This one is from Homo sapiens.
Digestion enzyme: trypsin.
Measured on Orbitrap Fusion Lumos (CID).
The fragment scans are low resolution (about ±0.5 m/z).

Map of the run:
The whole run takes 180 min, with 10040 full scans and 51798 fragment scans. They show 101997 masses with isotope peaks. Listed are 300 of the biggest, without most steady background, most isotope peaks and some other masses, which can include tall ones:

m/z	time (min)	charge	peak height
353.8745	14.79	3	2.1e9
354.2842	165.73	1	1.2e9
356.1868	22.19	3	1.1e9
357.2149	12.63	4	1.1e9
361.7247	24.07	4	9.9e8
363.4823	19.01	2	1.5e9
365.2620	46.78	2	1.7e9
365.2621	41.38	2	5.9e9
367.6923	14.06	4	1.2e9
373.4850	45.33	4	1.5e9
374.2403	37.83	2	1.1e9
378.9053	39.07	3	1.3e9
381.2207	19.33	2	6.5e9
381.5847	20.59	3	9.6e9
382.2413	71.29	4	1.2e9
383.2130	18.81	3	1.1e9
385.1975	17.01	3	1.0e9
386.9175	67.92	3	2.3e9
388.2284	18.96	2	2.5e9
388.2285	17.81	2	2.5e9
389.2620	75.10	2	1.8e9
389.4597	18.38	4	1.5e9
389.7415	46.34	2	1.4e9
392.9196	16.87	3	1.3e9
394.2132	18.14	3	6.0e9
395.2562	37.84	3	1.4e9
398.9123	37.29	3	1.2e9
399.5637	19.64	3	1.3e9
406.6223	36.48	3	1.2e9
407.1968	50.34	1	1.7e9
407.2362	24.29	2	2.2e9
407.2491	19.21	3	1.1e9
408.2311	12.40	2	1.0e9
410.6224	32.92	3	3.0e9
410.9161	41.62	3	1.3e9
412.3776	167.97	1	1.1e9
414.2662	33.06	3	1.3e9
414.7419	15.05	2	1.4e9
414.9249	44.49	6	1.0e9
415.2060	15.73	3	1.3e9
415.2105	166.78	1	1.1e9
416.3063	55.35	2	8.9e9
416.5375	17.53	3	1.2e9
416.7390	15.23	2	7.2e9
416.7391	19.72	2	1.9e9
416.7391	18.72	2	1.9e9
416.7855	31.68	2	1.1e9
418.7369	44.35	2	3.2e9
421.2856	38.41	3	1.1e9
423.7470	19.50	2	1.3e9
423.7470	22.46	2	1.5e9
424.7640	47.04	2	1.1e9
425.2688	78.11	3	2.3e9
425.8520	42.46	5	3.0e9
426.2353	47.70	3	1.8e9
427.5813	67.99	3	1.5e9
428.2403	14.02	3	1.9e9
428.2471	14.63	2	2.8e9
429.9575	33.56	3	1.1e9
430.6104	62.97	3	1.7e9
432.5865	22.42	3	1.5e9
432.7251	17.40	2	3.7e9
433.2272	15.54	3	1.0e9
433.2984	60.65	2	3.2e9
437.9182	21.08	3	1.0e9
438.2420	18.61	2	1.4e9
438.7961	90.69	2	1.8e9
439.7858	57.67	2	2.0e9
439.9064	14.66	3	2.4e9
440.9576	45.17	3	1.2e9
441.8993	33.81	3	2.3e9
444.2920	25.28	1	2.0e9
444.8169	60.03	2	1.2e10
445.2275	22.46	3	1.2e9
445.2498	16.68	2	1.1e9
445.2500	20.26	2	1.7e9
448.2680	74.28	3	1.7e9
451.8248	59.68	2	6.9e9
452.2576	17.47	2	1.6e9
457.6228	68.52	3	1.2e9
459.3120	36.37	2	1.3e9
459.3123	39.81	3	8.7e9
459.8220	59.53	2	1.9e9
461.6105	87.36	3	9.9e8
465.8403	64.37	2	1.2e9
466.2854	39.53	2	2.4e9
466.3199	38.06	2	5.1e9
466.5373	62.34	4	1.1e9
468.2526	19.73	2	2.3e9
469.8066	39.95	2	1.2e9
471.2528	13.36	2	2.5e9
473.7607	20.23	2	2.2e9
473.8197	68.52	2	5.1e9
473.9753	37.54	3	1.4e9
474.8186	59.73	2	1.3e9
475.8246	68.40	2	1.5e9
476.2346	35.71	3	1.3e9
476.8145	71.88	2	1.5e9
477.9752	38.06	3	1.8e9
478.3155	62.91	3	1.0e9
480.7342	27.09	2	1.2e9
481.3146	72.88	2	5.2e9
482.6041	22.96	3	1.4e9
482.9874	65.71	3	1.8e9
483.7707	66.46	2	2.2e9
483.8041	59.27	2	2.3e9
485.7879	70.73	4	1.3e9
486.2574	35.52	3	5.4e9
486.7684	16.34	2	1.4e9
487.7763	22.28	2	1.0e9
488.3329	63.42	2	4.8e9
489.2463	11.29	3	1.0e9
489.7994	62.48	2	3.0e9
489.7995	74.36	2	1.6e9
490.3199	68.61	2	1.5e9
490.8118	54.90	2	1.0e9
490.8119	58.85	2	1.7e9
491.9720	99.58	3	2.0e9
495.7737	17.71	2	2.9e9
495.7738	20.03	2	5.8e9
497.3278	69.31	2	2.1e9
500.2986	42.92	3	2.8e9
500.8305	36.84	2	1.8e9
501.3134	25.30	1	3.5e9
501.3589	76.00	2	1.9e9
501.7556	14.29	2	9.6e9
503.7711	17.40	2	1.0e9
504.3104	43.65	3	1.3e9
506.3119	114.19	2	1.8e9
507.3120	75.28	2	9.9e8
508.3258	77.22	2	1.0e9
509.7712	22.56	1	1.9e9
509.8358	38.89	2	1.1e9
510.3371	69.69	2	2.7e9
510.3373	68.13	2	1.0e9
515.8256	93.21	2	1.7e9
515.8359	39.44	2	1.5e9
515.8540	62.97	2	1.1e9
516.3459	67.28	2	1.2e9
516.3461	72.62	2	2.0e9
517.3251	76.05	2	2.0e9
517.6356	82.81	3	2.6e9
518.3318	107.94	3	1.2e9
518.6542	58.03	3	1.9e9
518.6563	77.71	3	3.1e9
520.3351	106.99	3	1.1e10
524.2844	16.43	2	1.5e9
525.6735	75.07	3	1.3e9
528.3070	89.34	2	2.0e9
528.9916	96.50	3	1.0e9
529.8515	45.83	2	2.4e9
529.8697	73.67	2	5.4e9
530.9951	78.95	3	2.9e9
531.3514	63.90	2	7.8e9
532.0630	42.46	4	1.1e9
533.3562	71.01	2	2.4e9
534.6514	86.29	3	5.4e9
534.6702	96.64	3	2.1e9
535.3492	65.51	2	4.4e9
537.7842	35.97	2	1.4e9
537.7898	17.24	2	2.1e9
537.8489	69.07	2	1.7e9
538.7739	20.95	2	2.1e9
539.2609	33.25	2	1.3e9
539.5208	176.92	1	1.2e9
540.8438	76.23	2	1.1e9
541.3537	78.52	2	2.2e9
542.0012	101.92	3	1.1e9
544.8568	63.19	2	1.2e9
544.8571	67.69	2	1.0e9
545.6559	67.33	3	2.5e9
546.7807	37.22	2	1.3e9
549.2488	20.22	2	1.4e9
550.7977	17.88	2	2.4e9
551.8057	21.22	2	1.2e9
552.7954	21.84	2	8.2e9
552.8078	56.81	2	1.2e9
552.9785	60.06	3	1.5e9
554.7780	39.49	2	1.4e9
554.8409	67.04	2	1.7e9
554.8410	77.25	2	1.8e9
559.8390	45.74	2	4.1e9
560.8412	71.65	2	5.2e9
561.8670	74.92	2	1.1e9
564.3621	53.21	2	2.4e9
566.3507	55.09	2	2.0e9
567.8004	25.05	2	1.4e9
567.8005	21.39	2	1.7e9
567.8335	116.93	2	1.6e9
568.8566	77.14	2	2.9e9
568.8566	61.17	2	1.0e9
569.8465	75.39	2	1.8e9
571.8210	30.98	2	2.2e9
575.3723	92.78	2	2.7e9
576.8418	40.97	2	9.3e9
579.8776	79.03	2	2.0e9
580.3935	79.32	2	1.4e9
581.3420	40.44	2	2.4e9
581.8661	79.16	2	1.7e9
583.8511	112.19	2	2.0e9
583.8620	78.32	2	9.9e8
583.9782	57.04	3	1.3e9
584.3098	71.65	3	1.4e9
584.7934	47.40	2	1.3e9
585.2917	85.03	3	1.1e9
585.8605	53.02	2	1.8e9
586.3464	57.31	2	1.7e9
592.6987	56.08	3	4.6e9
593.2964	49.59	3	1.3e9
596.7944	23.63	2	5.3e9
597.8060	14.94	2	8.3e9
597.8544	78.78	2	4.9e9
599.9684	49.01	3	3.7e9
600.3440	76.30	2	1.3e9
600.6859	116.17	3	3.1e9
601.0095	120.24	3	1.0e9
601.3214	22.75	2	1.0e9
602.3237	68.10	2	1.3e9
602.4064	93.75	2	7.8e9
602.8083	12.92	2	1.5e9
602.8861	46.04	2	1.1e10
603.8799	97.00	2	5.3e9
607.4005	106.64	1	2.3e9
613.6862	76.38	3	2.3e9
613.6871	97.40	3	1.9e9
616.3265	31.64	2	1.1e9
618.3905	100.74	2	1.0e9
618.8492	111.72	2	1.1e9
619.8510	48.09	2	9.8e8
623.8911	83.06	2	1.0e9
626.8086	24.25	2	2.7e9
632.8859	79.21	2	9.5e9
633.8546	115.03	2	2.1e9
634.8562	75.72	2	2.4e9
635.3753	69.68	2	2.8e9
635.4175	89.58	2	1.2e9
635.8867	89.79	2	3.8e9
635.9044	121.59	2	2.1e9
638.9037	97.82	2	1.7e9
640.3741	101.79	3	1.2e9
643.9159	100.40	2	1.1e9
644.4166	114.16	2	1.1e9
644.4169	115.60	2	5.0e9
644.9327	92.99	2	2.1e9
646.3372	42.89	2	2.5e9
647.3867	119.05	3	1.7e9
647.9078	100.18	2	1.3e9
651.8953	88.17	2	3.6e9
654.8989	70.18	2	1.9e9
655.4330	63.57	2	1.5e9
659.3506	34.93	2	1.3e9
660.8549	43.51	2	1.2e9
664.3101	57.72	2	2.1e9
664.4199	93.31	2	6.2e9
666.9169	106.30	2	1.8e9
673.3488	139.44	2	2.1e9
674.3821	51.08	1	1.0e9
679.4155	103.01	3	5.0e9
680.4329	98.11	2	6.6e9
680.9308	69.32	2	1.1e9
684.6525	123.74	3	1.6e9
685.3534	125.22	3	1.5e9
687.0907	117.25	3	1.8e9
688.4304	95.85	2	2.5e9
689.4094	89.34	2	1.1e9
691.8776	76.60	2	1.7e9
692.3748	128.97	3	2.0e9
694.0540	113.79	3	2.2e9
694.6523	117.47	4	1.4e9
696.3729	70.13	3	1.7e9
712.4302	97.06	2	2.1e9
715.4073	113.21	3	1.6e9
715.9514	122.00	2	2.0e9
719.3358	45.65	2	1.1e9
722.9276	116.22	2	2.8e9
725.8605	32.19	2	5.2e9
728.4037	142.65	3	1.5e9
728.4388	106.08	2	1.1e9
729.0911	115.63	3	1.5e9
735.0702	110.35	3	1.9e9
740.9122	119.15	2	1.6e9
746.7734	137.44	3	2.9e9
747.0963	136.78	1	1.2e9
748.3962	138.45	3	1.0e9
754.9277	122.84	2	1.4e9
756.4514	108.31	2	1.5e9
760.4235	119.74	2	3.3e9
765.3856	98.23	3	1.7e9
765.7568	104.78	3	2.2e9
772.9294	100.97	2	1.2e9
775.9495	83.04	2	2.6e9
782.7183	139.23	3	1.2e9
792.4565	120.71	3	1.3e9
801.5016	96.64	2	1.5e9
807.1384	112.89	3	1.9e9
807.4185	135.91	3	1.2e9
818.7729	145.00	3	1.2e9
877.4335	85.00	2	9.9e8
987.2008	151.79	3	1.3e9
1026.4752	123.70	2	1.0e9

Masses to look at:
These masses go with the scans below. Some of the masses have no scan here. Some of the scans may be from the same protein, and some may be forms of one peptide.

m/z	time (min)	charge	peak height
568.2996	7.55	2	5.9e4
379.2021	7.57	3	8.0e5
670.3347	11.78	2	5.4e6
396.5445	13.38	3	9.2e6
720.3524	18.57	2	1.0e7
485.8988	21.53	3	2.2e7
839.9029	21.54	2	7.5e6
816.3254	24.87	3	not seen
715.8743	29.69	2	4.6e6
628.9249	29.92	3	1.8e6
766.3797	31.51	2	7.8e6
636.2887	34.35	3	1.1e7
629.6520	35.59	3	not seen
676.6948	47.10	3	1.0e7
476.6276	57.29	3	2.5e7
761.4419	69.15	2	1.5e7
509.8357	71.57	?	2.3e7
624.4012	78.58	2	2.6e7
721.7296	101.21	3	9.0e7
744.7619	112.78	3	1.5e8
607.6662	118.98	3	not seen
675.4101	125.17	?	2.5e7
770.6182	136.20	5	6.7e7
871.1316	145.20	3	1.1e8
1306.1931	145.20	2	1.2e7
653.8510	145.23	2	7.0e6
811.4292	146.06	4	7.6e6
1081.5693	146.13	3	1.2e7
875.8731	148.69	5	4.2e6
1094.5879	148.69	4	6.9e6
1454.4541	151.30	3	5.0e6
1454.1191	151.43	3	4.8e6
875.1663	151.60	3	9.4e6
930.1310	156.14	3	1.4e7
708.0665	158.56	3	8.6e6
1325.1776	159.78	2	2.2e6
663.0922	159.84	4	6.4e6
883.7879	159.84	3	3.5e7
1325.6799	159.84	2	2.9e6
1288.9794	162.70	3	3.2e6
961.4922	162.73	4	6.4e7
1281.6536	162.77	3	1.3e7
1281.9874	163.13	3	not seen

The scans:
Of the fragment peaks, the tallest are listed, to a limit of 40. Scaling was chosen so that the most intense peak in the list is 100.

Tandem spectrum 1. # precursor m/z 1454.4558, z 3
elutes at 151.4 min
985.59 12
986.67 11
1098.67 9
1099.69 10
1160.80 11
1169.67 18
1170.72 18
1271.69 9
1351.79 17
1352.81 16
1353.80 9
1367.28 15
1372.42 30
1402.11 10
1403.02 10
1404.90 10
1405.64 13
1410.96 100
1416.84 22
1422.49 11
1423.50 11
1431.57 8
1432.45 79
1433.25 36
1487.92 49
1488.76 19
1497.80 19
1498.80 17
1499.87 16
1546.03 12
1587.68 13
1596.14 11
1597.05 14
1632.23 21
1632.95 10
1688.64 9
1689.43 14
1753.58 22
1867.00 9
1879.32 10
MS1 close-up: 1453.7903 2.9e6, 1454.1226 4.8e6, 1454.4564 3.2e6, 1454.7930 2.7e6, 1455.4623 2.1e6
Ions assigned:
1431.57 y20++
1596.14 y23++
985.59 b7
1098.67 b8
1169.67 b9
1497.80 b12
1351.79 b11-H2O
1498.80 b12 M+1
Sequences that fit:
#1 (+229.16)-LNATNIELATVQPGQNFHMFTK(+229.16)EELEEVIK(+229.16)DI at M+2 - possible, 50%
#2 (+229.16)-LNATNIELATVQPGQN(+0.98)FHMFTK(+229.16)EELEEVIK(+229.16)DI at M+1 - unlikely, 5%
The extra dalton could be deamidation or an isotope peak.

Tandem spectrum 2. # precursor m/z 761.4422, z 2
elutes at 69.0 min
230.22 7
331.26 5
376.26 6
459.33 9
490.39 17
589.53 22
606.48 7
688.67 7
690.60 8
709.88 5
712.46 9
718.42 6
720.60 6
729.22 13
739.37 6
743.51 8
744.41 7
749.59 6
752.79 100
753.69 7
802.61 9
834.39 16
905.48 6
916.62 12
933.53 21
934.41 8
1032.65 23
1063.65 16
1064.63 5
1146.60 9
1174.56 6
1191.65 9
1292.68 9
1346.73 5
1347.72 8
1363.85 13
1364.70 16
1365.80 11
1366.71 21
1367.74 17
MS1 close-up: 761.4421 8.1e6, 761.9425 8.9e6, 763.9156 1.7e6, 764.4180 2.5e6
Ions assigned:
376.26 y1
490.39 y2
589.53 y3
688.67 y4
802.61 y5
916.62 y6
1063.65 y7
1191.65 y8
331.26 b1
459.33 b2
606.48 b3
720.60 b4
834.39 b5
933.53 b6
1032.65 b7
1146.60 b8
905.48 a6
752.79 prec-H2O++
934.41 b6 M+1
1064.63 y7 M+1
Sequences that fit:
#1 (+229.16)-TQFNNVVNK(+229.16) - confident, 99%

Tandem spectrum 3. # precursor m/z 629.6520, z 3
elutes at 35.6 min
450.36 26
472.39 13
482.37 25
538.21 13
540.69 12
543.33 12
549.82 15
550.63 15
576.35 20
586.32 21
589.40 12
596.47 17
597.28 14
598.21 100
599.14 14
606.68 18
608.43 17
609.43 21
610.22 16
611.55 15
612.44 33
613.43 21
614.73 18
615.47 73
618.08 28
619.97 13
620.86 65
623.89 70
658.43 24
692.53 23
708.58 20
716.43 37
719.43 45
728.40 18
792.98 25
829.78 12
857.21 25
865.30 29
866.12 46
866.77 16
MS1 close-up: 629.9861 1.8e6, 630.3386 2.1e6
Ions assigned:
450.36 y4
692.53 y6
482.37 y8++
615.47 y10++
708.58 y12++
472.39 b2
658.43 b4
598.21 b8++
719.43 b10++
857.21 b13++
623.89 prec-H2O+++
Sequences that fit:
#1 (+229.16)-LEGEHERDLESTSR - probable, 90%

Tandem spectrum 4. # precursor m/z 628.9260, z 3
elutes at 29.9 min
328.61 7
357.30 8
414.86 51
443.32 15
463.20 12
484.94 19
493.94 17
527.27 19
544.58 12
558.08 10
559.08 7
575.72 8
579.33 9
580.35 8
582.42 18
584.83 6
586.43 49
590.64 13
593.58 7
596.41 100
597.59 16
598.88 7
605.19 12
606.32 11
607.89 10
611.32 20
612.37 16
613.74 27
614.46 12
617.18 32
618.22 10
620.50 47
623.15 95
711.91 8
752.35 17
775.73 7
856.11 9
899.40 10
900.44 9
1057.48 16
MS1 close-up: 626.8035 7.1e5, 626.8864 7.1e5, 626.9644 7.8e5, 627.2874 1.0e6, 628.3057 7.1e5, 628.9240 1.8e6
Ions assigned:
463.20 y4
752.35 y6
899.40 y7
1057.48 y9
586.43 y10++
527.27 b2
328.61 b3++
357.30 b4++
414.86 b5++
443.32 b6++
493.94 b7++
711.91 b10++
775.73 b12++
856.11 b13++
605.19 y5-H2O
484.94 b7-H2O++
Sequences that fit:
#1 (+229.16)-C(+57.02)HEGN(+0.98)GTFEC(+57.02)GAC(+57.02)R - confident, 98%

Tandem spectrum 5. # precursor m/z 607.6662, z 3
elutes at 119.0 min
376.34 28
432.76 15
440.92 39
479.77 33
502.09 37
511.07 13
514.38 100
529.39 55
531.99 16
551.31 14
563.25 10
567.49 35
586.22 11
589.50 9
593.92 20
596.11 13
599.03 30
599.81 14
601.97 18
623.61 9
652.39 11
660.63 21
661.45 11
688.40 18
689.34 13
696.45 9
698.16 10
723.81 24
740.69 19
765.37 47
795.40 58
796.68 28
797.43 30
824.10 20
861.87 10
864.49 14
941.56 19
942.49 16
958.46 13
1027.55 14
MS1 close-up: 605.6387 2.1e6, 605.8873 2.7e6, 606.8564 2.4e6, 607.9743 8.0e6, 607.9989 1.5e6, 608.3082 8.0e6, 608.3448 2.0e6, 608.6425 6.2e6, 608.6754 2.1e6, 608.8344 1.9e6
Ions assigned:
502.09 y4
688.40 y5
563.25 b3
511.07 b8++
567.49 b9++
660.63 b10++
824.10 b13++
601.97 prec-H2O+++
Sequences that fit:
#1 (+229.16)-VYAVEASAIWQQAR - likely, 80%
#2 (+229.16)-EARETQESERK(+229.16) - unlikely, 5%
More than one peptide fits the precursor and some of the fragments.

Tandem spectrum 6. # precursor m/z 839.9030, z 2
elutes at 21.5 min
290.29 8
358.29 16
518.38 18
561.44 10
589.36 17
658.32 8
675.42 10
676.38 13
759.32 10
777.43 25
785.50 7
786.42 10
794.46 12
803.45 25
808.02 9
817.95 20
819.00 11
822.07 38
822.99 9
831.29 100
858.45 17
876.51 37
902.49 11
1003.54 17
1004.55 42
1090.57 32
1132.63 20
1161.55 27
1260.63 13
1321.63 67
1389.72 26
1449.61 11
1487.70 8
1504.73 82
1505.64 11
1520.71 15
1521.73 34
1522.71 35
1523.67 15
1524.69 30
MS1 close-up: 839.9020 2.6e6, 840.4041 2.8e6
Ions assigned:
290.29 y2
675.42 y5
803.45 y6
902.49 y7
1003.54 y8
1090.57 y9
1161.55 y10
1321.63 y11
358.29 b1
518.38 b2
589.36 b3
676.38 b4
777.43 b5
876.51 b6
1004.55 b7
1132.63 b8
1260.63 b9
1389.72 b10
1504.73 b11
785.50 y6-H2O
786.42 y6-NH3
759.32 b5-H2O
858.45 b6-H2O
1487.70 b11-NH3
561.44 a3
831.29 prec-H2O++
1505.64 b11 M+1
Sequences that fit:
#1 (+229.16)-QC(+57.02)ASTVQQQEDR - confident, 99%

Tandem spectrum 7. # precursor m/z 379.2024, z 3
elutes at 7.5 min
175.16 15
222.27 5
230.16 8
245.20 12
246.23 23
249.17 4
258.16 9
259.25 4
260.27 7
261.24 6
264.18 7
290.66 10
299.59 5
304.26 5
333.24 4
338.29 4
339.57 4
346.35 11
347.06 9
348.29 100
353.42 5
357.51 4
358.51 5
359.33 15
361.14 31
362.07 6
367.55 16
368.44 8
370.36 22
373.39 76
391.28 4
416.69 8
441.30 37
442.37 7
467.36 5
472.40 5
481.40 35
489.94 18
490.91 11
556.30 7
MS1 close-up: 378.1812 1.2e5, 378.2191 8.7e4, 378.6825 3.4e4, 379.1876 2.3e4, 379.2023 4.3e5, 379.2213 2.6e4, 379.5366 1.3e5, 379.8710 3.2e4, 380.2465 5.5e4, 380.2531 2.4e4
Ions assigned:
175.16 y1
304.26 y2
441.30 y3
556.30 y4
347.06 y5++
290.66 b3++
348.29 b4++
481.40 b6++
373.39 prec-H2O+++
442.37 y3 M+1
Sequences that fit:
#1 (+229.16)-GRHDHER - probable, 90%

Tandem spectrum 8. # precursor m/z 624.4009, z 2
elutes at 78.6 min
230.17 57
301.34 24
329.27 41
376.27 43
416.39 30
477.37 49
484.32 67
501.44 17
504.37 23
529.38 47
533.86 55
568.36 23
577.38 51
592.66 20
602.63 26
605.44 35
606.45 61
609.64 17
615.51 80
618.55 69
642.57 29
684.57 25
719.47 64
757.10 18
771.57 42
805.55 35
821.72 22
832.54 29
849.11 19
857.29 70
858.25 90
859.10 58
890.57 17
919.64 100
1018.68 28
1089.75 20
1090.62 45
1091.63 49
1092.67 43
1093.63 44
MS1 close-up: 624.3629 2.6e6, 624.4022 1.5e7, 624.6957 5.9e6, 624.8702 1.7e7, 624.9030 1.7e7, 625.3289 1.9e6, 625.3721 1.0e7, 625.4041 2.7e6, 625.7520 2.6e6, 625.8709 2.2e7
Ions assigned:
376.27 y1
477.37 y2
606.45 y3
719.47 y4
832.54 y5
919.64 y6
329.27 b1
416.39 b2
529.38 b3
642.57 b4
771.57 b5
301.34 a1
501.44 a3
615.51 prec-H2O++
Sequences that fit:
#1 (+229.16)-VSIIETK(+229.16) - confident, 99%

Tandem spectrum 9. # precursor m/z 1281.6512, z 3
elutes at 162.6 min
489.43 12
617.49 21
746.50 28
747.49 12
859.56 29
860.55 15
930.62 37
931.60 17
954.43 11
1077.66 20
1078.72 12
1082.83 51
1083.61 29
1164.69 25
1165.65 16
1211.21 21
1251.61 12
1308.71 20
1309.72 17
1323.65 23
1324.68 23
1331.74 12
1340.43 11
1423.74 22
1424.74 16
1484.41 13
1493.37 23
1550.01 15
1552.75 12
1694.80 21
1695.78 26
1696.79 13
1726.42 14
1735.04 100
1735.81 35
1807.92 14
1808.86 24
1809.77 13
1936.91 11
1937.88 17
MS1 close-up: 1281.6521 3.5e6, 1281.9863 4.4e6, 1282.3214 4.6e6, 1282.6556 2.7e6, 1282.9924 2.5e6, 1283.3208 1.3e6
Ions assigned:
489.43 y2
617.49 y3
746.50 y4
859.56 y5
930.62 y6
1077.66 y7
1164.69 y8
1308.71 y10
1423.74 y11
954.43 y15++
1323.65 b10
1694.80 b13
1807.92 b14
1936.91 b15
1082.83 b17++
1340.43 b22++
1251.61 y9 or y20-H2O++
747.49 y4 M+1
860.55 y5 M+1
931.60 y6 M+1
1078.72 y7 M+1
1165.65 y8 M+1
1309.72 y10 M+1
1324.68 b10 M+1
1695.78 b13 M+1
Sequences that fit:
#1 (+229.16)-INSC(+57.02)FSANTVEEIIENLQQDGSSFALEQLK(+229.16) - confident, 99%

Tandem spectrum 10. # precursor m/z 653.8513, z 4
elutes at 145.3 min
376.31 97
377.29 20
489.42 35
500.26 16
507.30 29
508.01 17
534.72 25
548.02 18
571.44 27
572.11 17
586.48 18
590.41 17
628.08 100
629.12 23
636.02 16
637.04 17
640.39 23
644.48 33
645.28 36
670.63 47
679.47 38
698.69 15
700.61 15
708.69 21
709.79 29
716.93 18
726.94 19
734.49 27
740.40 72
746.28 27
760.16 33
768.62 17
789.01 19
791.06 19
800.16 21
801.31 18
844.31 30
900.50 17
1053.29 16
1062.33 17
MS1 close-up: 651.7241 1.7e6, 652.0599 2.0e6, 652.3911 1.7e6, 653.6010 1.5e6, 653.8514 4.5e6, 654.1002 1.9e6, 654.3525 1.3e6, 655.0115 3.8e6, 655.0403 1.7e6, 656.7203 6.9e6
Ions assigned:
376.31 y1
489.42 y2
590.41 y3
679.47 y9++
800.16 y11++
500.26 b3
900.50 b7
571.44 b9++
628.08 b10++
709.79 b11++
760.16 b12++
1062.33 b17++
791.06 y11-H2O++
700.61 b11-H2O++
1053.29 b17-H2O++
377.29 y1 M+1
Sequences that fit:
#1 (+229.16)-GNVPSSELQIYTWMDATLK(+229.16) at M+1 - probable, 90%

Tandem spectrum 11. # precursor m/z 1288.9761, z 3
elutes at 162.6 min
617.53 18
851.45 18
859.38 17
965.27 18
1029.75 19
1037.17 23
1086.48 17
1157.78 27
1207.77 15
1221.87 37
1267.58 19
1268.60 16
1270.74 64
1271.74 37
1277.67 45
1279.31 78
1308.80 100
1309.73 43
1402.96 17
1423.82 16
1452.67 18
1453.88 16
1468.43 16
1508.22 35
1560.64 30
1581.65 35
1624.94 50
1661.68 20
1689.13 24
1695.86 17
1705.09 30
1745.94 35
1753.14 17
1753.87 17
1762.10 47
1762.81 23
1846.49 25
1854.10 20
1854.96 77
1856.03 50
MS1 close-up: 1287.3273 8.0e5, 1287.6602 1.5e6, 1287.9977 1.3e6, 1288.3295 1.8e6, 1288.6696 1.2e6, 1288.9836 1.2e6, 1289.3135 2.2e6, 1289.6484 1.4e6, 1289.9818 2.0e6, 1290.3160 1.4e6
Ions assigned:
617.53 y3
859.38 y5
1308.80 y10
1423.82 y11
1029.75 y16++
1086.48 y17++
1508.22 y25++
1705.09 y28++
1762.10 y29++
851.45 b5
1452.67 b11
1037.17 b16++
1157.78 b18++
1221.87 b19++
1279.31 b20++
1468.43 b24++
1560.64 b26++
1624.94 b27++
1689.13 b28++
1695.86 y28-H2O++
1581.65 b12 or y26++
1309.73 y10 M+1
Sequences that fit:
#1 (+229.16)-INSC(+57.02)FSANTVEEIIENLQQDGSSFALEQLK(+229.16), carrying a sodium ion in place of a proton (+21.982 Da) at an undetermined site - possible, 40%

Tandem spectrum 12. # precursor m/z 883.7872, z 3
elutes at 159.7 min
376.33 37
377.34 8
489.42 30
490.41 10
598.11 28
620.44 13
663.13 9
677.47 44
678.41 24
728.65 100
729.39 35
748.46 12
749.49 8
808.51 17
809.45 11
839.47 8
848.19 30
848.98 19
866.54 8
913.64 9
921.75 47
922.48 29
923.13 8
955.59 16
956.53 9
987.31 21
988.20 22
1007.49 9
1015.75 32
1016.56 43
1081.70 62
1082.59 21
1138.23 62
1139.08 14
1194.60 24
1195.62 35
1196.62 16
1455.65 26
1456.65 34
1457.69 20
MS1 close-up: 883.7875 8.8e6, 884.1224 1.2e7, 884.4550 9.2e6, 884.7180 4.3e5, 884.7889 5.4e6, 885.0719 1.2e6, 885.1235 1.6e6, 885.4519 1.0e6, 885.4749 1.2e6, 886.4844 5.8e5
Ions assigned:
376.33 y1
489.42 y2
620.44 y3
677.47 y4
808.51 y5
955.59 y6
1194.60 y9
598.11 y9++
748.46 b4
1081.70 b7
663.13 b9++
1455.65 b10
728.65 b10++
848.19 b13++
921.75 b14++
987.31 b15++
1015.75 b16++
377.34 y1 M+1
490.41 y2 M+1
678.41 y4 M+1
749.49 b4 M+1
809.45 y5 M+1
956.53 y6 M+1
1082.59 b7 M+1
Sequences that fit:
#1 (+229.16)-EYIIEGFENMPAAFMGMLK(+229.16) - confident, 99%

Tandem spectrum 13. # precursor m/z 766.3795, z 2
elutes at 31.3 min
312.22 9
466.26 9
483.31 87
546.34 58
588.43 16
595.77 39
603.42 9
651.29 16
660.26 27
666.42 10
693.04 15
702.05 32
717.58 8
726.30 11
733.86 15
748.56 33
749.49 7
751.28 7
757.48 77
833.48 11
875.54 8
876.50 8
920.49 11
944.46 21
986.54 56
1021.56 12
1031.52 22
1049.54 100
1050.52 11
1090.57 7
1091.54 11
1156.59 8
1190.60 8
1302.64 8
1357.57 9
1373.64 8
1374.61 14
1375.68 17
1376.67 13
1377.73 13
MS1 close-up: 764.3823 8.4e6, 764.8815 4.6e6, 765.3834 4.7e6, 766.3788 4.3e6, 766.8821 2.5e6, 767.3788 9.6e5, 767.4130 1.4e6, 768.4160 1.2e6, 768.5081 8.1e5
Ions assigned:
483.31 y5
986.54 y10
546.34 b4
833.48 b7
920.49 b8
1049.54 b9
1357.57 b13
312.22 y3-NH3
466.26 y5-NH3
1031.52 b9-H2O
1021.56 a9
757.48 prec-H2O++
1050.52 b9 M+1
Sequences that fit:
#1 (+229.16)-GGSDSSLSEPGPGR - probable, 90%

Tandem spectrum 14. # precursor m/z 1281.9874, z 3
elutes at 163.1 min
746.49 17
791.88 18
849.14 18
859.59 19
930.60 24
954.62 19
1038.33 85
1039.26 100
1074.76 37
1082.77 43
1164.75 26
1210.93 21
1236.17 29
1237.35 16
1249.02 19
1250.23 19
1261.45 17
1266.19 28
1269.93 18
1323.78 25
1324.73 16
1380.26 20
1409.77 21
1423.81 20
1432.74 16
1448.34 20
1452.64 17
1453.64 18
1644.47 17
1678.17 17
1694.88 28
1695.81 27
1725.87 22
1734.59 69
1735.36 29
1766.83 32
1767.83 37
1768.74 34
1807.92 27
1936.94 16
Ions assigned:
746.49 y4
859.59 y5
930.60 y6
1164.75 y8
1423.81 y11
1453.64 y24++
1323.78 b10
1452.64 b11
1694.88 b13
1807.92 b14
1936.94 b15
1082.77 b17++
1210.93 b19++
1678.17 b28++
1734.59 b29++
1448.34 b24-H2O++
1324.73 b10 M+1
1695.81 b13 M+1
Sequences that fit:
#1 (+229.16)-INSC(+57.02)FSANTVEEIIENLQQDGSSFALEQLK(+229.16) at M+1 - likely, 80%

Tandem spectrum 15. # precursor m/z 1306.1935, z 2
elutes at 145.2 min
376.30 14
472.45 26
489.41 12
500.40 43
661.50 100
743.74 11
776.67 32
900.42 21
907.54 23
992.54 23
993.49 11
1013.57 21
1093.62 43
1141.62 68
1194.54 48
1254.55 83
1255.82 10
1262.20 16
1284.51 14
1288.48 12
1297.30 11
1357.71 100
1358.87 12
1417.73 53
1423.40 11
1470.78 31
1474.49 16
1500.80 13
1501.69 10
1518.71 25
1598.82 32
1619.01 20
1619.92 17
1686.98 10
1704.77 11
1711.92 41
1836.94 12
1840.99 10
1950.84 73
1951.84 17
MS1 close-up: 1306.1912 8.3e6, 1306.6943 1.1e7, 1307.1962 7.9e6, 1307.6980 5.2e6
Ions assigned:
376.30 y1
489.41 y2
661.50 y4
776.67 y5
907.54 y6
1093.62 y7
1194.54 y8
1357.71 y9
1470.78 y10
1598.82 y11
1711.92 y12
1840.99 y13
500.40 b3
900.42 b7
1013.57 b8
1141.62 b9
1254.55 b10
1417.73 b11
1518.71 b12
1704.77 b13
1950.84 b15
1500.80 b12-H2O
1686.98 b13-H2O
472.45 a3 or y2-NH3
1297.30 prec-H2O++
1358.87 y9 M+1
1501.69 b12-H2O M+1
1951.84 b15 M+1
Sequences that fit:
#1 (+229.16)-GNVPSSELQIYTWMDATLK(+229.16) - confident, 99%

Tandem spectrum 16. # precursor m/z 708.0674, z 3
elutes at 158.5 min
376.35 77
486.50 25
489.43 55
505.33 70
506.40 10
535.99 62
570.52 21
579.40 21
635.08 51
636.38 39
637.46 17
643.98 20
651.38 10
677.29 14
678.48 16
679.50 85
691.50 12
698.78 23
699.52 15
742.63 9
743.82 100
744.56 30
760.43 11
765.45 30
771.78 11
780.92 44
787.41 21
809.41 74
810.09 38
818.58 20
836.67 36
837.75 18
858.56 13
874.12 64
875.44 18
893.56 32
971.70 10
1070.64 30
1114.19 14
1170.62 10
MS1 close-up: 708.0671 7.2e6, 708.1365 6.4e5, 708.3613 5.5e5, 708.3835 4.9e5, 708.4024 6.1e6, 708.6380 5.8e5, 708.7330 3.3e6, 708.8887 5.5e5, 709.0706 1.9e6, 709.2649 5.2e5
Ions assigned:
376.35 y1
505.33 y2
636.38 y3
765.45 y4
698.78 y10++
858.56 b6
971.70 b7
486.50 b7++
1070.64 b8
535.99 b8++
579.40 b9++
643.98 b10++
679.50 b11++
743.82 b12++
809.41 b13++
874.12 b14++
570.52 b9-H2O++
635.08 b10-H2O++
699.52 a5
506.40 y2 M+1
637.46 y3 M+1
Sequences that fit:
#1 (+229.16)-VSVIVMLVSEAEMEK(+229.16) - confident, 99%

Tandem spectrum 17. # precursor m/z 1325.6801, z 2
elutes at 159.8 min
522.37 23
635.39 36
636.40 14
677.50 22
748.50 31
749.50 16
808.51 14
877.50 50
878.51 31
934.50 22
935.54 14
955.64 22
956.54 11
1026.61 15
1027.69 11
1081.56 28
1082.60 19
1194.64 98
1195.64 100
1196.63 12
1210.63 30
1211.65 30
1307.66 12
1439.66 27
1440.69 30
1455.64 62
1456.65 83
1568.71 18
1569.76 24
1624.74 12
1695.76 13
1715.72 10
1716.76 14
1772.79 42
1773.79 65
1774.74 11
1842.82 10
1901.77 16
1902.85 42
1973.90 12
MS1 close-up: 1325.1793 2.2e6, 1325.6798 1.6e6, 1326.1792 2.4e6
Against scan 12, this peptide measures about 1.01 Da heavier. Shared peaks include that scan's b4, b7, y4, y5, y6 and y9.
Ions assigned:
677.50 y4
808.51 y5
955.64 y6
1026.61 y7
1194.64 y9
1440.69 y11
1569.76 y12
1716.76 y13
1773.79 y14
1902.85 y15
522.37 b2
635.39 b3
748.50 b4
877.50 b5
934.50 b6
1081.56 b7
1210.63 b8
1456.65 b10
1624.74 b12
1695.76 b13
1842.82 b14
1973.90 b15
1307.66 b9-H2O
1439.66 b10-NH3
636.40 b3 M+1
749.50 b4 M+1
878.51 b5 M+1
935.54 b6 M+1
956.54 y6 M+1
1027.69 y7 M+1
1082.60 b7 M+1
1774.74 y14 M+1
Sequences that fit:
#1 (+229.16)-EYIIEGFEN(+0.98)MPAAFMGMLK(+229.16) - likely, 80%
#2 (+229.16)-EYIIEGFENMPAAFMGMLK(+229.16) at M+1 - unlikely, 10%
The extra dalton could be deamidation or an isotope peak.

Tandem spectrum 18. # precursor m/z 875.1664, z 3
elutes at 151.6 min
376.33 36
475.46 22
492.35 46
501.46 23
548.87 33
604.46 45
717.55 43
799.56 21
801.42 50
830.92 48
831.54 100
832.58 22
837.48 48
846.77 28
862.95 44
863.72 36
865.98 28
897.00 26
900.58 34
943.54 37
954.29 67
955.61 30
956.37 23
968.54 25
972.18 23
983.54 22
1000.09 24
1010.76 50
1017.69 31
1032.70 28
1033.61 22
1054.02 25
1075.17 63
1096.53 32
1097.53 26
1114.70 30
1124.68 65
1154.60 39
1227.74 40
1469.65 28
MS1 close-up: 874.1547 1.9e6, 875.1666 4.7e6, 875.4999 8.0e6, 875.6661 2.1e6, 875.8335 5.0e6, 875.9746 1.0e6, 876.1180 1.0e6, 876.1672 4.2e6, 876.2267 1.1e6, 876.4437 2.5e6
Ions assigned:
376.33 y1
475.46 y2
604.46 y3
717.55 y4
831.54 y5
968.54 y6
1154.60 y8
862.95 y13++
801.42 b5
900.58 b6
501.46 b7++
1114.70 b8
1227.74 b9
897.00 b14++
954.29 b15++
1010.76 b16++
1075.17 b17++
1124.68 b18++
983.54 b7-H2O
832.58 y5 M+1
Sequences that fit:
#1 (+229.16)-QIMQAVTLILEGEHNIEVK(+229.16) - confident, 99%

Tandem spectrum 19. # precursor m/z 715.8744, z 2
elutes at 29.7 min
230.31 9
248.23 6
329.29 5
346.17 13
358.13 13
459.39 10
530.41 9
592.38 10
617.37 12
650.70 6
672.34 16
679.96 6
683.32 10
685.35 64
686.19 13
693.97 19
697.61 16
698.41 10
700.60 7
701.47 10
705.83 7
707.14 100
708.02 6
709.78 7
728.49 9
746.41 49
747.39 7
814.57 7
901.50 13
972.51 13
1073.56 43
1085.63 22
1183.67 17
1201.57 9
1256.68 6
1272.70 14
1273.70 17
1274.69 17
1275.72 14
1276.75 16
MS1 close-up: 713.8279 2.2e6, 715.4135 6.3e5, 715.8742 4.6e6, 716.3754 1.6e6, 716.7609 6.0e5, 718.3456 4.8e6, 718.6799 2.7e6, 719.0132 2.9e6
Ions assigned:
346.17 y3
685.35 y6
814.57 y7
901.50 y8
972.51 y9
1073.56 y10
358.13 b1
459.39 b2
530.41 b3
617.37 b4
746.41 b5
1085.63 b8
1256.68 b10
329.29 y3-NH3
728.49 b5-H2O
707.14 prec-H2O++
686.19 y6 M+1
747.39 b5 M+1
Sequences that fit:
#1 (+229.16)-QTASEPLENGR - confident, 99%

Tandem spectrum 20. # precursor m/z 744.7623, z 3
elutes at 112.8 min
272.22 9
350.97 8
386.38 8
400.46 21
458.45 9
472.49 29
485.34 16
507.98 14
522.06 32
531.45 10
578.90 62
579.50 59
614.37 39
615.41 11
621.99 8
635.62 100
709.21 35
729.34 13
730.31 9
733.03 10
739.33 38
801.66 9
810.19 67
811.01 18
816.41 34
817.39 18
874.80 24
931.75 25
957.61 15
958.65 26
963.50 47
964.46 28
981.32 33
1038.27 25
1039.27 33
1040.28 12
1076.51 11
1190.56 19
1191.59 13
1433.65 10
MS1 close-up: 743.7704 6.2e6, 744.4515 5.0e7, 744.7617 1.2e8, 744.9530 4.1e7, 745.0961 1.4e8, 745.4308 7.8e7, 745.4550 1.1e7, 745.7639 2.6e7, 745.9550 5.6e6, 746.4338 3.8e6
Ions assigned:
272.22 y2
485.34 y4
614.37 y5
729.34 y6
816.41 y7
963.50 y8
1076.51 y9
1190.56 y10
1433.65 y13
350.97 b2++
400.46 b3++
472.49 b5++
522.06 b6++
578.90 b7++
635.62 b8++
709.21 b9++
810.19 b11++
874.80 b12++
931.75 b13++
981.32 b14++
615.41 y5 M+1
817.39 y7 M+1
964.46 y8 M+1
1191.59 y10 M+1
Sequences that fit:
#1 (+229.16)-K(+229.16)LVGSVNLFSDENVPR - confident, 99%

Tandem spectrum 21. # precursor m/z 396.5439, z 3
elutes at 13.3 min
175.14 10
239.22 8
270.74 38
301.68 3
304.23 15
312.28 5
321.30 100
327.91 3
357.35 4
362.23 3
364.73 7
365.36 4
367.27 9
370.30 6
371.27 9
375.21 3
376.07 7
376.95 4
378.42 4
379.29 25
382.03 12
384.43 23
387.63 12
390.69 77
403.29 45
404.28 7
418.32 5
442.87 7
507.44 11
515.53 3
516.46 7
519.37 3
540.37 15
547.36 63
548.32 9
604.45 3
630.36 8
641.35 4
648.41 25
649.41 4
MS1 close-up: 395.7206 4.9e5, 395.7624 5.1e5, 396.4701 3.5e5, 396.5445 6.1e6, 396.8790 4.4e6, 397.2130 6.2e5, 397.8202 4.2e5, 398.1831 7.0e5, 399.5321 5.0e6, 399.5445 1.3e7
Ions assigned:
175.14 y1
304.23 y2
403.29 y3
540.37 y4
270.74 y4++
641.35 y5
321.30 y5++
418.32 b2
547.36 b3
648.41 b4
442.87 b6++
507.44 b7++
630.36 b4-H2O
384.43 b5-H2O++
519.37 a3
390.69 prec-H2O+++
404.28 y3 M+1
548.32 b3 M+1
649.41 b4 M+1
Sequences that fit:
#1 (+229.16)-STETHVER - confident, 99%

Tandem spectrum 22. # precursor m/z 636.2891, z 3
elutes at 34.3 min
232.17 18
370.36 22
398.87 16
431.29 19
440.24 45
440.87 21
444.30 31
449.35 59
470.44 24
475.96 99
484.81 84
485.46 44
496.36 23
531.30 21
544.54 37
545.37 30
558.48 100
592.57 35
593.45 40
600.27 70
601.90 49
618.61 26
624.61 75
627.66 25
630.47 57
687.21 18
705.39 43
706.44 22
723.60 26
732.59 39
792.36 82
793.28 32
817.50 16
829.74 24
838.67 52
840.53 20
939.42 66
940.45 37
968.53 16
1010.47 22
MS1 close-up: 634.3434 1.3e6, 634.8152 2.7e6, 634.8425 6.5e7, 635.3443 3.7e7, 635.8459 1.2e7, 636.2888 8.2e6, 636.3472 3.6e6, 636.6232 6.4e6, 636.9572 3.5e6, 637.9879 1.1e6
Ions assigned:
232.17 y2
444.30 y4
545.37 y5
705.39 y6
792.36 y7
939.42 y8
470.44 y8++
1010.47 y9
496.36 b2
370.36 b4++
398.87 b5++
449.35 b6++
968.53 b7
484.81 b7++
558.48 b8++
601.90 b9++
732.59 b11++
838.67 b13++
475.96 b7-H2O++
723.60 b11-H2O++
630.47 prec-H2O+++
793.28 y7 M+1
940.45 y8 M+1
Sequences that fit:
#1 (+229.16)-EHQDGTAFSC(+57.02)TPDGR - confident, 99%

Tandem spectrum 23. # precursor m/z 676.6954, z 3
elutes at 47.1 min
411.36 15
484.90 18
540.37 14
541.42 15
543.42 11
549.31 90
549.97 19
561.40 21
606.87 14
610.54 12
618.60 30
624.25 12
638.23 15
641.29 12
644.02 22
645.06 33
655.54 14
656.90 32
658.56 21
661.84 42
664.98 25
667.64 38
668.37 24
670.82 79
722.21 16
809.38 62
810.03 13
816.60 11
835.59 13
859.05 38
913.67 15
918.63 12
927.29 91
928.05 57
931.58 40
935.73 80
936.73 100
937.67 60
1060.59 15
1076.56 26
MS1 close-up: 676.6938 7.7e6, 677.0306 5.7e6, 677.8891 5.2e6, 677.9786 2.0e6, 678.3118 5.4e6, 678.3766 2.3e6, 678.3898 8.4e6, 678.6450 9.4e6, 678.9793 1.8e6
Ions assigned:
411.36 y3
540.37 y4
484.90 y6++
549.31 y7++
606.87 y8++
722.21 y10++
835.59 y12++
816.60 b5
931.58 b6
1060.59 b7
809.38 b10++
859.05 b11++
927.29 b12++
918.63 b12-H2O++
670.82 prec-H2O+++
Sequences that fit:
#1 (+229.16)-ENITEDEAK(+229.16)EVHR - probable, 95%

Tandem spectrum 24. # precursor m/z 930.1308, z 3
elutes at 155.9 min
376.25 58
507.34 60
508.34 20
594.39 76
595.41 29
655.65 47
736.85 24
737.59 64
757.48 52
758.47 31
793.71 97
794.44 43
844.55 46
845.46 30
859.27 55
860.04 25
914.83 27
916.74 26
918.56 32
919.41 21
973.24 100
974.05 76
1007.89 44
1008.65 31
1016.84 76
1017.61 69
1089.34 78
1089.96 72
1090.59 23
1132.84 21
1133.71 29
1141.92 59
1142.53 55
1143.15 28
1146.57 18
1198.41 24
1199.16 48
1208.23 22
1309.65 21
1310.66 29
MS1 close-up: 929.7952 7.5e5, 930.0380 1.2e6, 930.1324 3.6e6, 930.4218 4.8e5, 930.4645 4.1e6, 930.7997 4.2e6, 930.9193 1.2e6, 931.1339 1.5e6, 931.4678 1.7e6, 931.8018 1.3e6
Ions assigned:
376.25 y1
507.34 y2
594.39 y3
757.48 y4
844.55 y5
918.56 b6
1146.57 b8
1309.65 b9
655.65 b9++
736.85 b10++
793.71 b11++
859.27 b12++
916.74 b13++
973.24 b14++
1016.84 b15++
1141.92 b17++
1132.84 b17-H2O++
508.34 y2 M+1
595.41 y3 M+1
758.47 y4 M+1
845.46 y5 M+1
919.41 b6 M+1
Sequences that fit:
#1 (+229.16)-AEDYPIDLYYLMDLSYSMK(+229.16) - probable, 90%

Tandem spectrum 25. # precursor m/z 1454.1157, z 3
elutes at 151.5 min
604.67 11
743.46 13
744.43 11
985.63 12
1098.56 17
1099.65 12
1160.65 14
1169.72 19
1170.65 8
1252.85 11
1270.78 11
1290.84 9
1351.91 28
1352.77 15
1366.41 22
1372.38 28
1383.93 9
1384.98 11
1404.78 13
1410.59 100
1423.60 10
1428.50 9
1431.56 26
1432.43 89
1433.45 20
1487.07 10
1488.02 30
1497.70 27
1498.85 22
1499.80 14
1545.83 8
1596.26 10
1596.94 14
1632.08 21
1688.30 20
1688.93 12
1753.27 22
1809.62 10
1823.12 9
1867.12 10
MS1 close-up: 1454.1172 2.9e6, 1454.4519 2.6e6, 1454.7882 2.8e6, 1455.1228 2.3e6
Ions assigned:
604.67 y3
1383.93 y19++
1432.43 y20++
1545.83 y22++
1596.26 y23++
1632.08 y24++
1688.30 y25++
1753.27 y26++
1809.62 y27++
743.46 b5
985.63 b7
1098.56 b8
1169.72 b9
1270.78 b10
1497.70 b12
1372.38 b30+++
1410.59 b31+++
1351.91 b11-H2O
1099.65 b8 M+1
1170.65 b9 M+1
1352.77 b11-H2O M+1
1498.85 b12 M+1
Sequences that fit:
#1 (+229.16)-LNATNIELATVQPGQN(+0.98)FHMFTK(+229.16)EELEEVIK(+229.16)DI - unlikely, 35%
#2 (+229.16)-LNATNIELATVQPGQ(+0.98)NFHMFTK(+229.16)EELEEVIK(+229.16)DI - unlikely, 30%
#3 (+229.16)-LNATNIELATVQ(+0.98)PGQNFHMFTK(+229.16)EELEEVIK(+229.16)DI - unlikely, 10%
The peaks do not settle the modification site.

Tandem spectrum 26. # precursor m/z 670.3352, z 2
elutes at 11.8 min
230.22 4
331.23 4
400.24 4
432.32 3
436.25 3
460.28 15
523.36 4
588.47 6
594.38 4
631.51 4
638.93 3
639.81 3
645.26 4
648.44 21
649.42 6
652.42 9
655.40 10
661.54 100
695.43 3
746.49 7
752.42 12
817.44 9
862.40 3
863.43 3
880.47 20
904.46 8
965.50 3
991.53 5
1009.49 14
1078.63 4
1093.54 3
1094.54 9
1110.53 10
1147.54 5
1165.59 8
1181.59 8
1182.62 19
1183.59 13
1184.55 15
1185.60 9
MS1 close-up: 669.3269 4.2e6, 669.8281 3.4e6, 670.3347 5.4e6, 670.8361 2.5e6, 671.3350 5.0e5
Ions assigned:
436.25 y4
523.36 y5
594.38 y6
695.43 y7
752.42 y8
880.47 y9
1009.49 y10
460.28 b2
588.47 b3
645.26 b4
746.49 b5
817.44 b6
904.46 b7
1078.63 b9
1165.59 b10
862.40 y9-H2O
863.43 y9-NH3
1147.54 b10-H2O
432.32 a2
661.54 prec-H2O++
Sequences that fit:
#1 (+229.16)-TEQGTASSSSR - confident, 99%

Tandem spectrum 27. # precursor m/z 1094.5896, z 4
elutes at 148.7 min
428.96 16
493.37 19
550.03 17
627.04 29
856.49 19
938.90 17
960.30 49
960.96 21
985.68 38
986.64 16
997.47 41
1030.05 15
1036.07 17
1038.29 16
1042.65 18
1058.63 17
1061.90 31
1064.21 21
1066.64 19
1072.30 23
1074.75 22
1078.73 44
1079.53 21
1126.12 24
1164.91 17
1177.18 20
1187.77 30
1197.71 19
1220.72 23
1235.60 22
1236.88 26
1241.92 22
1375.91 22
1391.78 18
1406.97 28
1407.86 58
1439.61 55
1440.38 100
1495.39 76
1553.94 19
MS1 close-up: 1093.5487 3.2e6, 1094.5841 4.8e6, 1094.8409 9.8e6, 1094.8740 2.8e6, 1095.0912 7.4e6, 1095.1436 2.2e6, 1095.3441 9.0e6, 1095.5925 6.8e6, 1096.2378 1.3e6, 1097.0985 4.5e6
Ions assigned:
1074.75 y7
1187.77 y8
1241.92 y16++
1439.61 y20++
960.30 y20+++
1036.07 y22+++
856.49 b6
428.96 b6++
985.68 b7
493.37 b7++
550.03 b8++
1236.88 b20++
1220.72 b28+++
938.90 b16-H2O++
986.64 b7 M+1
Sequences that fit:
#1 (+229.16)-LNATNIELATVQPGQNFHM(+15.99)FTK(+229.16)EELEEVIK(+229.16)DI - probable, 85%

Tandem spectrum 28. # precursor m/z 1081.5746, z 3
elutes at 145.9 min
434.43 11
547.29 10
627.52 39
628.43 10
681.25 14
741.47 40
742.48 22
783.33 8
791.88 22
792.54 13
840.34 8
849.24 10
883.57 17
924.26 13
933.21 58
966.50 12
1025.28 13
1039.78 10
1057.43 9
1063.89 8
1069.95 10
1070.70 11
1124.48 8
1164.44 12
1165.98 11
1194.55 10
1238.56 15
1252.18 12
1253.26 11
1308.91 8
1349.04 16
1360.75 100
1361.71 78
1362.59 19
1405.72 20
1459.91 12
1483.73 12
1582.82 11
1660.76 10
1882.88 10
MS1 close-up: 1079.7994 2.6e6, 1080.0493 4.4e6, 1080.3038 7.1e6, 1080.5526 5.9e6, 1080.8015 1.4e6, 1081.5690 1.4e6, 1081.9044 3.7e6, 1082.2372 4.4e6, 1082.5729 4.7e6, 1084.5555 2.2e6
Ions assigned:
434.43 y4
547.29 y5
1360.75 y12
1459.91 y13
1660.76 y16
1025.28 y20++
1308.91 y26++
627.52 b4
741.47 b5
966.50 b7
1194.55 b10
1483.73 b13
1582.82 b14
791.88 b14++
849.24 b16++
1882.88 b18
1405.72 b26++
883.57 b17-H2O++
933.21 b18-H2O++
1349.04 b25++ or y27-H2O++
628.43 b4 M+1
742.48 b5 M+1
1361.71 y12 M+1
Sequences that fit:
#1 (+229.16)-NLAVNPQGGNTGMVGGSVPVFDEIILSTAR - probable, 90%

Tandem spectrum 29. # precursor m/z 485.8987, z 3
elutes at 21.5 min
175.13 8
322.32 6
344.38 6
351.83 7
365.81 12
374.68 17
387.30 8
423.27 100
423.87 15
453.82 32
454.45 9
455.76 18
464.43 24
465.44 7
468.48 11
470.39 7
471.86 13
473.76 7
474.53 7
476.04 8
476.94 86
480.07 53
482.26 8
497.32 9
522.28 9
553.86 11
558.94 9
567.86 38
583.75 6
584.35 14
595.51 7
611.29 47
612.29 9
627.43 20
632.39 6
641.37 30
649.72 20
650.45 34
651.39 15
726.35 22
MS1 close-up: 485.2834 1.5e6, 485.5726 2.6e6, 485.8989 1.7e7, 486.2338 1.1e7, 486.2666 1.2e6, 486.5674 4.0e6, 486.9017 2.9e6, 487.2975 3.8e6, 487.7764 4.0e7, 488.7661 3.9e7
Ions assigned:
175.13 y1
322.32 y2
482.26 y3
611.29 y4
726.35 y5
471.86 y7++
365.81 b4++
423.27 b5++
567.86 b7++
641.37 b8++
497.32 b2-NH3
584.35 b3-NH3
558.94 b7-H2O++
632.39 b8-H2O++
480.07 prec-H2O+++
612.29 y4 M+1
Sequences that fit:
#1 (+229.16)-RQSEDEC(+57.02)FR - confident, 99%

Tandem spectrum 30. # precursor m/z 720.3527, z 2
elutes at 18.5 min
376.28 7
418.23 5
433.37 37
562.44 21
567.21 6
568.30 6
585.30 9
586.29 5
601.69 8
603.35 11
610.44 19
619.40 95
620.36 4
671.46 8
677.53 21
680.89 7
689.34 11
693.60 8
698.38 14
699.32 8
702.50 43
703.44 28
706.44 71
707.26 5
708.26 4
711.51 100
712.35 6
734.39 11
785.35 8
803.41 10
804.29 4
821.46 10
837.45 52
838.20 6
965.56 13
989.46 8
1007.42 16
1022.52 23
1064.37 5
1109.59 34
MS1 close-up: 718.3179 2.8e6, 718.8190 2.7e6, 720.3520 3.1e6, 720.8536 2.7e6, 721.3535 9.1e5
Ions assigned:
376.28 y1
433.37 y2
562.44 y3
619.40 y4
706.44 y5
837.45 y6
965.56 y7
1022.52 y8
1109.59 y9
418.23 b4
603.35 b6
734.39 b7
821.46 b8
1007.42 b10
1064.37 b11
689.34 y5-NH3
610.44 y10-H2O++
585.30 b6-H2O
803.41 b8-H2O
989.46 b10-H2O
711.51 prec-H2O++
620.36 y4 M+1
707.26 y5 M+1
Sequences that fit:
#1 TTQSGQMSGEGK(+229.16) - confident, 99%

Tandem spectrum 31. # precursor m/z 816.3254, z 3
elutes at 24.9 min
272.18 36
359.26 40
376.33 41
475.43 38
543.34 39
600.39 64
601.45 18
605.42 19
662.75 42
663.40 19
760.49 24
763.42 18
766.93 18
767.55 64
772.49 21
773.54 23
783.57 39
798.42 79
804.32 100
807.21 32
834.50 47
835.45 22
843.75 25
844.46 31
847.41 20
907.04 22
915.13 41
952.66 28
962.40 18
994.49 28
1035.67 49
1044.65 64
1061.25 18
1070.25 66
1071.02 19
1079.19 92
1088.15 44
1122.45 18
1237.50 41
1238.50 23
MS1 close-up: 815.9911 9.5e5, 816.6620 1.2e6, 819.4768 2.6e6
Ions assigned:
272.18 y2
359.26 y3
543.34 y5
600.39 y6
760.49 y7
847.41 y8
962.40 y9
1122.45 y10
605.42 y11++
807.21 y14++
763.42 b5
834.50 b6
994.49 b7
1237.50 b9
662.75 b10++
843.75 b13++
952.66 b15++
1044.65 b17++
1088.15 b18++
915.13 b14-H2O++
1035.67 b17-H2O++
1079.19 b18-H2O++
601.45 y6 M+1
835.45 b6 M+1
1238.50 b9 M+1
Sequences that fit:
#1 (+229.16)-QGTC(+57.02)SAC(+57.02)DQSC(+57.02)DSC(+57.02)GPSSPR at M+1 - probable, 95%

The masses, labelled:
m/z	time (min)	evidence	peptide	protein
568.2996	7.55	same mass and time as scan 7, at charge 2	(+229.16)-GRHDHER	ZC3H13
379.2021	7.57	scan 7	(+229.16)-GRHDHER	ZC3H13
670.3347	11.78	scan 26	(+229.16)-TEQGTASSSSR	FRAS1
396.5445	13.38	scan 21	(+229.16)-STETHVER	PTPN23
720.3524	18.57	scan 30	TTQSGQMSGEGK(+229.16)	CPSF6
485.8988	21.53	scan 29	(+229.16)-RQSEDEC(+57.02)FR	NSD2
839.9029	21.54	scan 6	(+229.16)-QC(+57.02)ASTVQQQEDR	SYNE1
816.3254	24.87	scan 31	(+229.16)-QGTC(+57.02)SAC(+57.02)DQSC(+57.02)DSC(+57.02)GPSSPR at M+1	FRAS1 (or a close relative)
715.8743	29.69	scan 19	(+229.16)-QTASEPLENGR	FRAS1 (or a close relative)
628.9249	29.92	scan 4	(+229.16)-C(+57.02)HEGN(+0.98)GTFEC(+57.02)GAC(+57.02)R	ITGB1
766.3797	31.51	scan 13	(+229.16)-GGSDSSLSEPGPGR	SYNE1
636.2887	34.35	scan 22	(+229.16)-EHQDGTAFSC(+57.02)TPDGR	NSD2
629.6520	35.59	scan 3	(+229.16)-LEGEHERDLESTSR	ZC3H13
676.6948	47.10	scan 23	(+229.16)-ENITEDEAK(+229.16)EVHR	BROX
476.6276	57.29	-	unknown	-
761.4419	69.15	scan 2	(+229.16)-TQFNNVVNK(+229.16)	SYNE1
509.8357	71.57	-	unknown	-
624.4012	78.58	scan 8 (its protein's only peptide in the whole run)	(+229.16)-VSIIETK(+229.16)	SENP2 (rests on one peptide)
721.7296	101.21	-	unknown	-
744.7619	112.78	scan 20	(+229.16)-K(+229.16)LVGSVNLFSDENVPR	MYBBP1A
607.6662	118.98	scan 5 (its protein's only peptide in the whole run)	(+229.16)-VYAVEASAIWQQAR (uncertain)	PRMT6, if the peptide is right (rests on one peptide)
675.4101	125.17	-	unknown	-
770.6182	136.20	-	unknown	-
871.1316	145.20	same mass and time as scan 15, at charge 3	(+229.16)-GNVPSSELQIYTWMDATLK(+229.16)	SAP18
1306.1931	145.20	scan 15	(+229.16)-GNVPSSELQIYTWMDATLK(+229.16)	SAP18
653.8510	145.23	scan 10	(+229.16)-GNVPSSELQIYTWMDATLK(+229.16) at M+1	SAP18
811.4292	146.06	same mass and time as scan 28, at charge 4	(+229.16)-NLAVNPQGGNTGMVGGSVPVFDEIILSTAR	D2HGDH
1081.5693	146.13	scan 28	(+229.16)-NLAVNPQGGNTGMVGGSVPVFDEIILSTAR	D2HGDH
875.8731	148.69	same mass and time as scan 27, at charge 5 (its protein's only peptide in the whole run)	(+229.16)-LNATNIELATVQPGQNFHM(+15.99)FTK(+229.16)EELEEVIK(+229.16)DI	PSMA5 (rests on one peptide)
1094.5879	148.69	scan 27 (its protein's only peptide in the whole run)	(+229.16)-LNATNIELATVQPGQNFHM(+15.99)FTK(+229.16)EELEEVIK(+229.16)DI	PSMA5 (rests on one peptide)
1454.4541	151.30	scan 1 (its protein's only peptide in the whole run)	(+229.16)-LNATNIELATVQPGQNFHMFTK(+229.16)EELEEVIK(+229.16)DI at M+2 (only a guess)	PSMA5, if the peptide is right (rests on one peptide)
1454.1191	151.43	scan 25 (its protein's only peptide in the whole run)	(+229.16)-LNATNIELATVQPGQN(+0.98)FHMFTK(+229.16)EELEEVIK(+229.16)DI (only a guess)	PSMA5, if the peptide is right (rests on one peptide)
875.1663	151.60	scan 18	(+229.16)-QIMQAVTLILEGEHNIEVK(+229.16)	ARMC8
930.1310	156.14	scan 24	(+229.16)-AEDYPIDLYYLMDLSYSMK(+229.16)	ITGB1
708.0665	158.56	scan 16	(+229.16)-VSVIVMLVSEAEMEK(+229.16)	PTPN23
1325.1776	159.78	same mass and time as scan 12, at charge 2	(+229.16)-EYIIEGFENMPAAFMGMLK(+229.16)	PTGR1
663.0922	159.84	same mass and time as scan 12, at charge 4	(+229.16)-EYIIEGFENMPAAFMGMLK(+229.16)	PTGR1
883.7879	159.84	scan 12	(+229.16)-EYIIEGFENMPAAFMGMLK(+229.16)	PTGR1
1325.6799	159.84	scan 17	(+229.16)-EYIIEGFEN(+0.98)MPAAFMGMLK(+229.16) (uncertain)	PTGR1
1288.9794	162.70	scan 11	(+229.16)-INSC(+57.02)FSANTVEEIIENLQQDGSSFALEQLK(+229.16) + a sodium ion in place of a proton (+21.982 Da) (site open) (only a guess)	HIBCH, if the peptide is right
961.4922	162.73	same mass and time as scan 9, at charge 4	(+229.16)-INSC(+57.02)FSANTVEEIIENLQQDGSSFALEQLK(+229.16)	HIBCH
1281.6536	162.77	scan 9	(+229.16)-INSC(+57.02)FSANTVEEIIENLQQDGSSFALEQLK(+229.16)	HIBCH
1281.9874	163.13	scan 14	(+229.16)-INSC(+57.02)FSANTVEEIIENLQQDGSSFALEQLK(+229.16) at M+1 (uncertain)	HIBCH, if the peptide is right

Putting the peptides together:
- Scans 2, 6 and 13: 3 peptides of Nesprin-1 (SYNE1, Q8NF91). These scans cover residues 3591-3599, 7250-7261 and 8722-8735 of its 8797 residues.
- Scans 3 and 7: 2 peptides of Zinc finger CCCH domain-containing protein 13 (ZC3H13, Q5T200). These scans cover residues 399-405 and 1394-1407 of its 1668 residues.
- Scans 4 and 24: 2 peptides of Integrin beta-1 (ITGB1, P05556). These scans cover residues 138-156 and 477-490 of its 798 residues.
- Scans 16 and 21: 2 peptides of Tyrosine-protein phosphatase non-receptor type 23 (PTPN23, Q9H3S7). These scans cover residues 1282-1296 and 1325-1332 of its 1636 residues.
- Scans 19, 26 and 31: 3 peptides of Isoform 2 of Extracellular matrix organizing protein FRAS1 (FRAS1, Q86XX4-2). These scans cover residues 555-574, 2010-2020 and 2591-2601 of its 4012 residues. 2 of the peptides could also come from a close relative.
- Scans 22 and 29: 2 peptides of Histone-lysine N-methyltransferase NSD2 (NSD2, O96028). These scans cover residues 1236-1244 and 1306-1320 of its 1365 residues.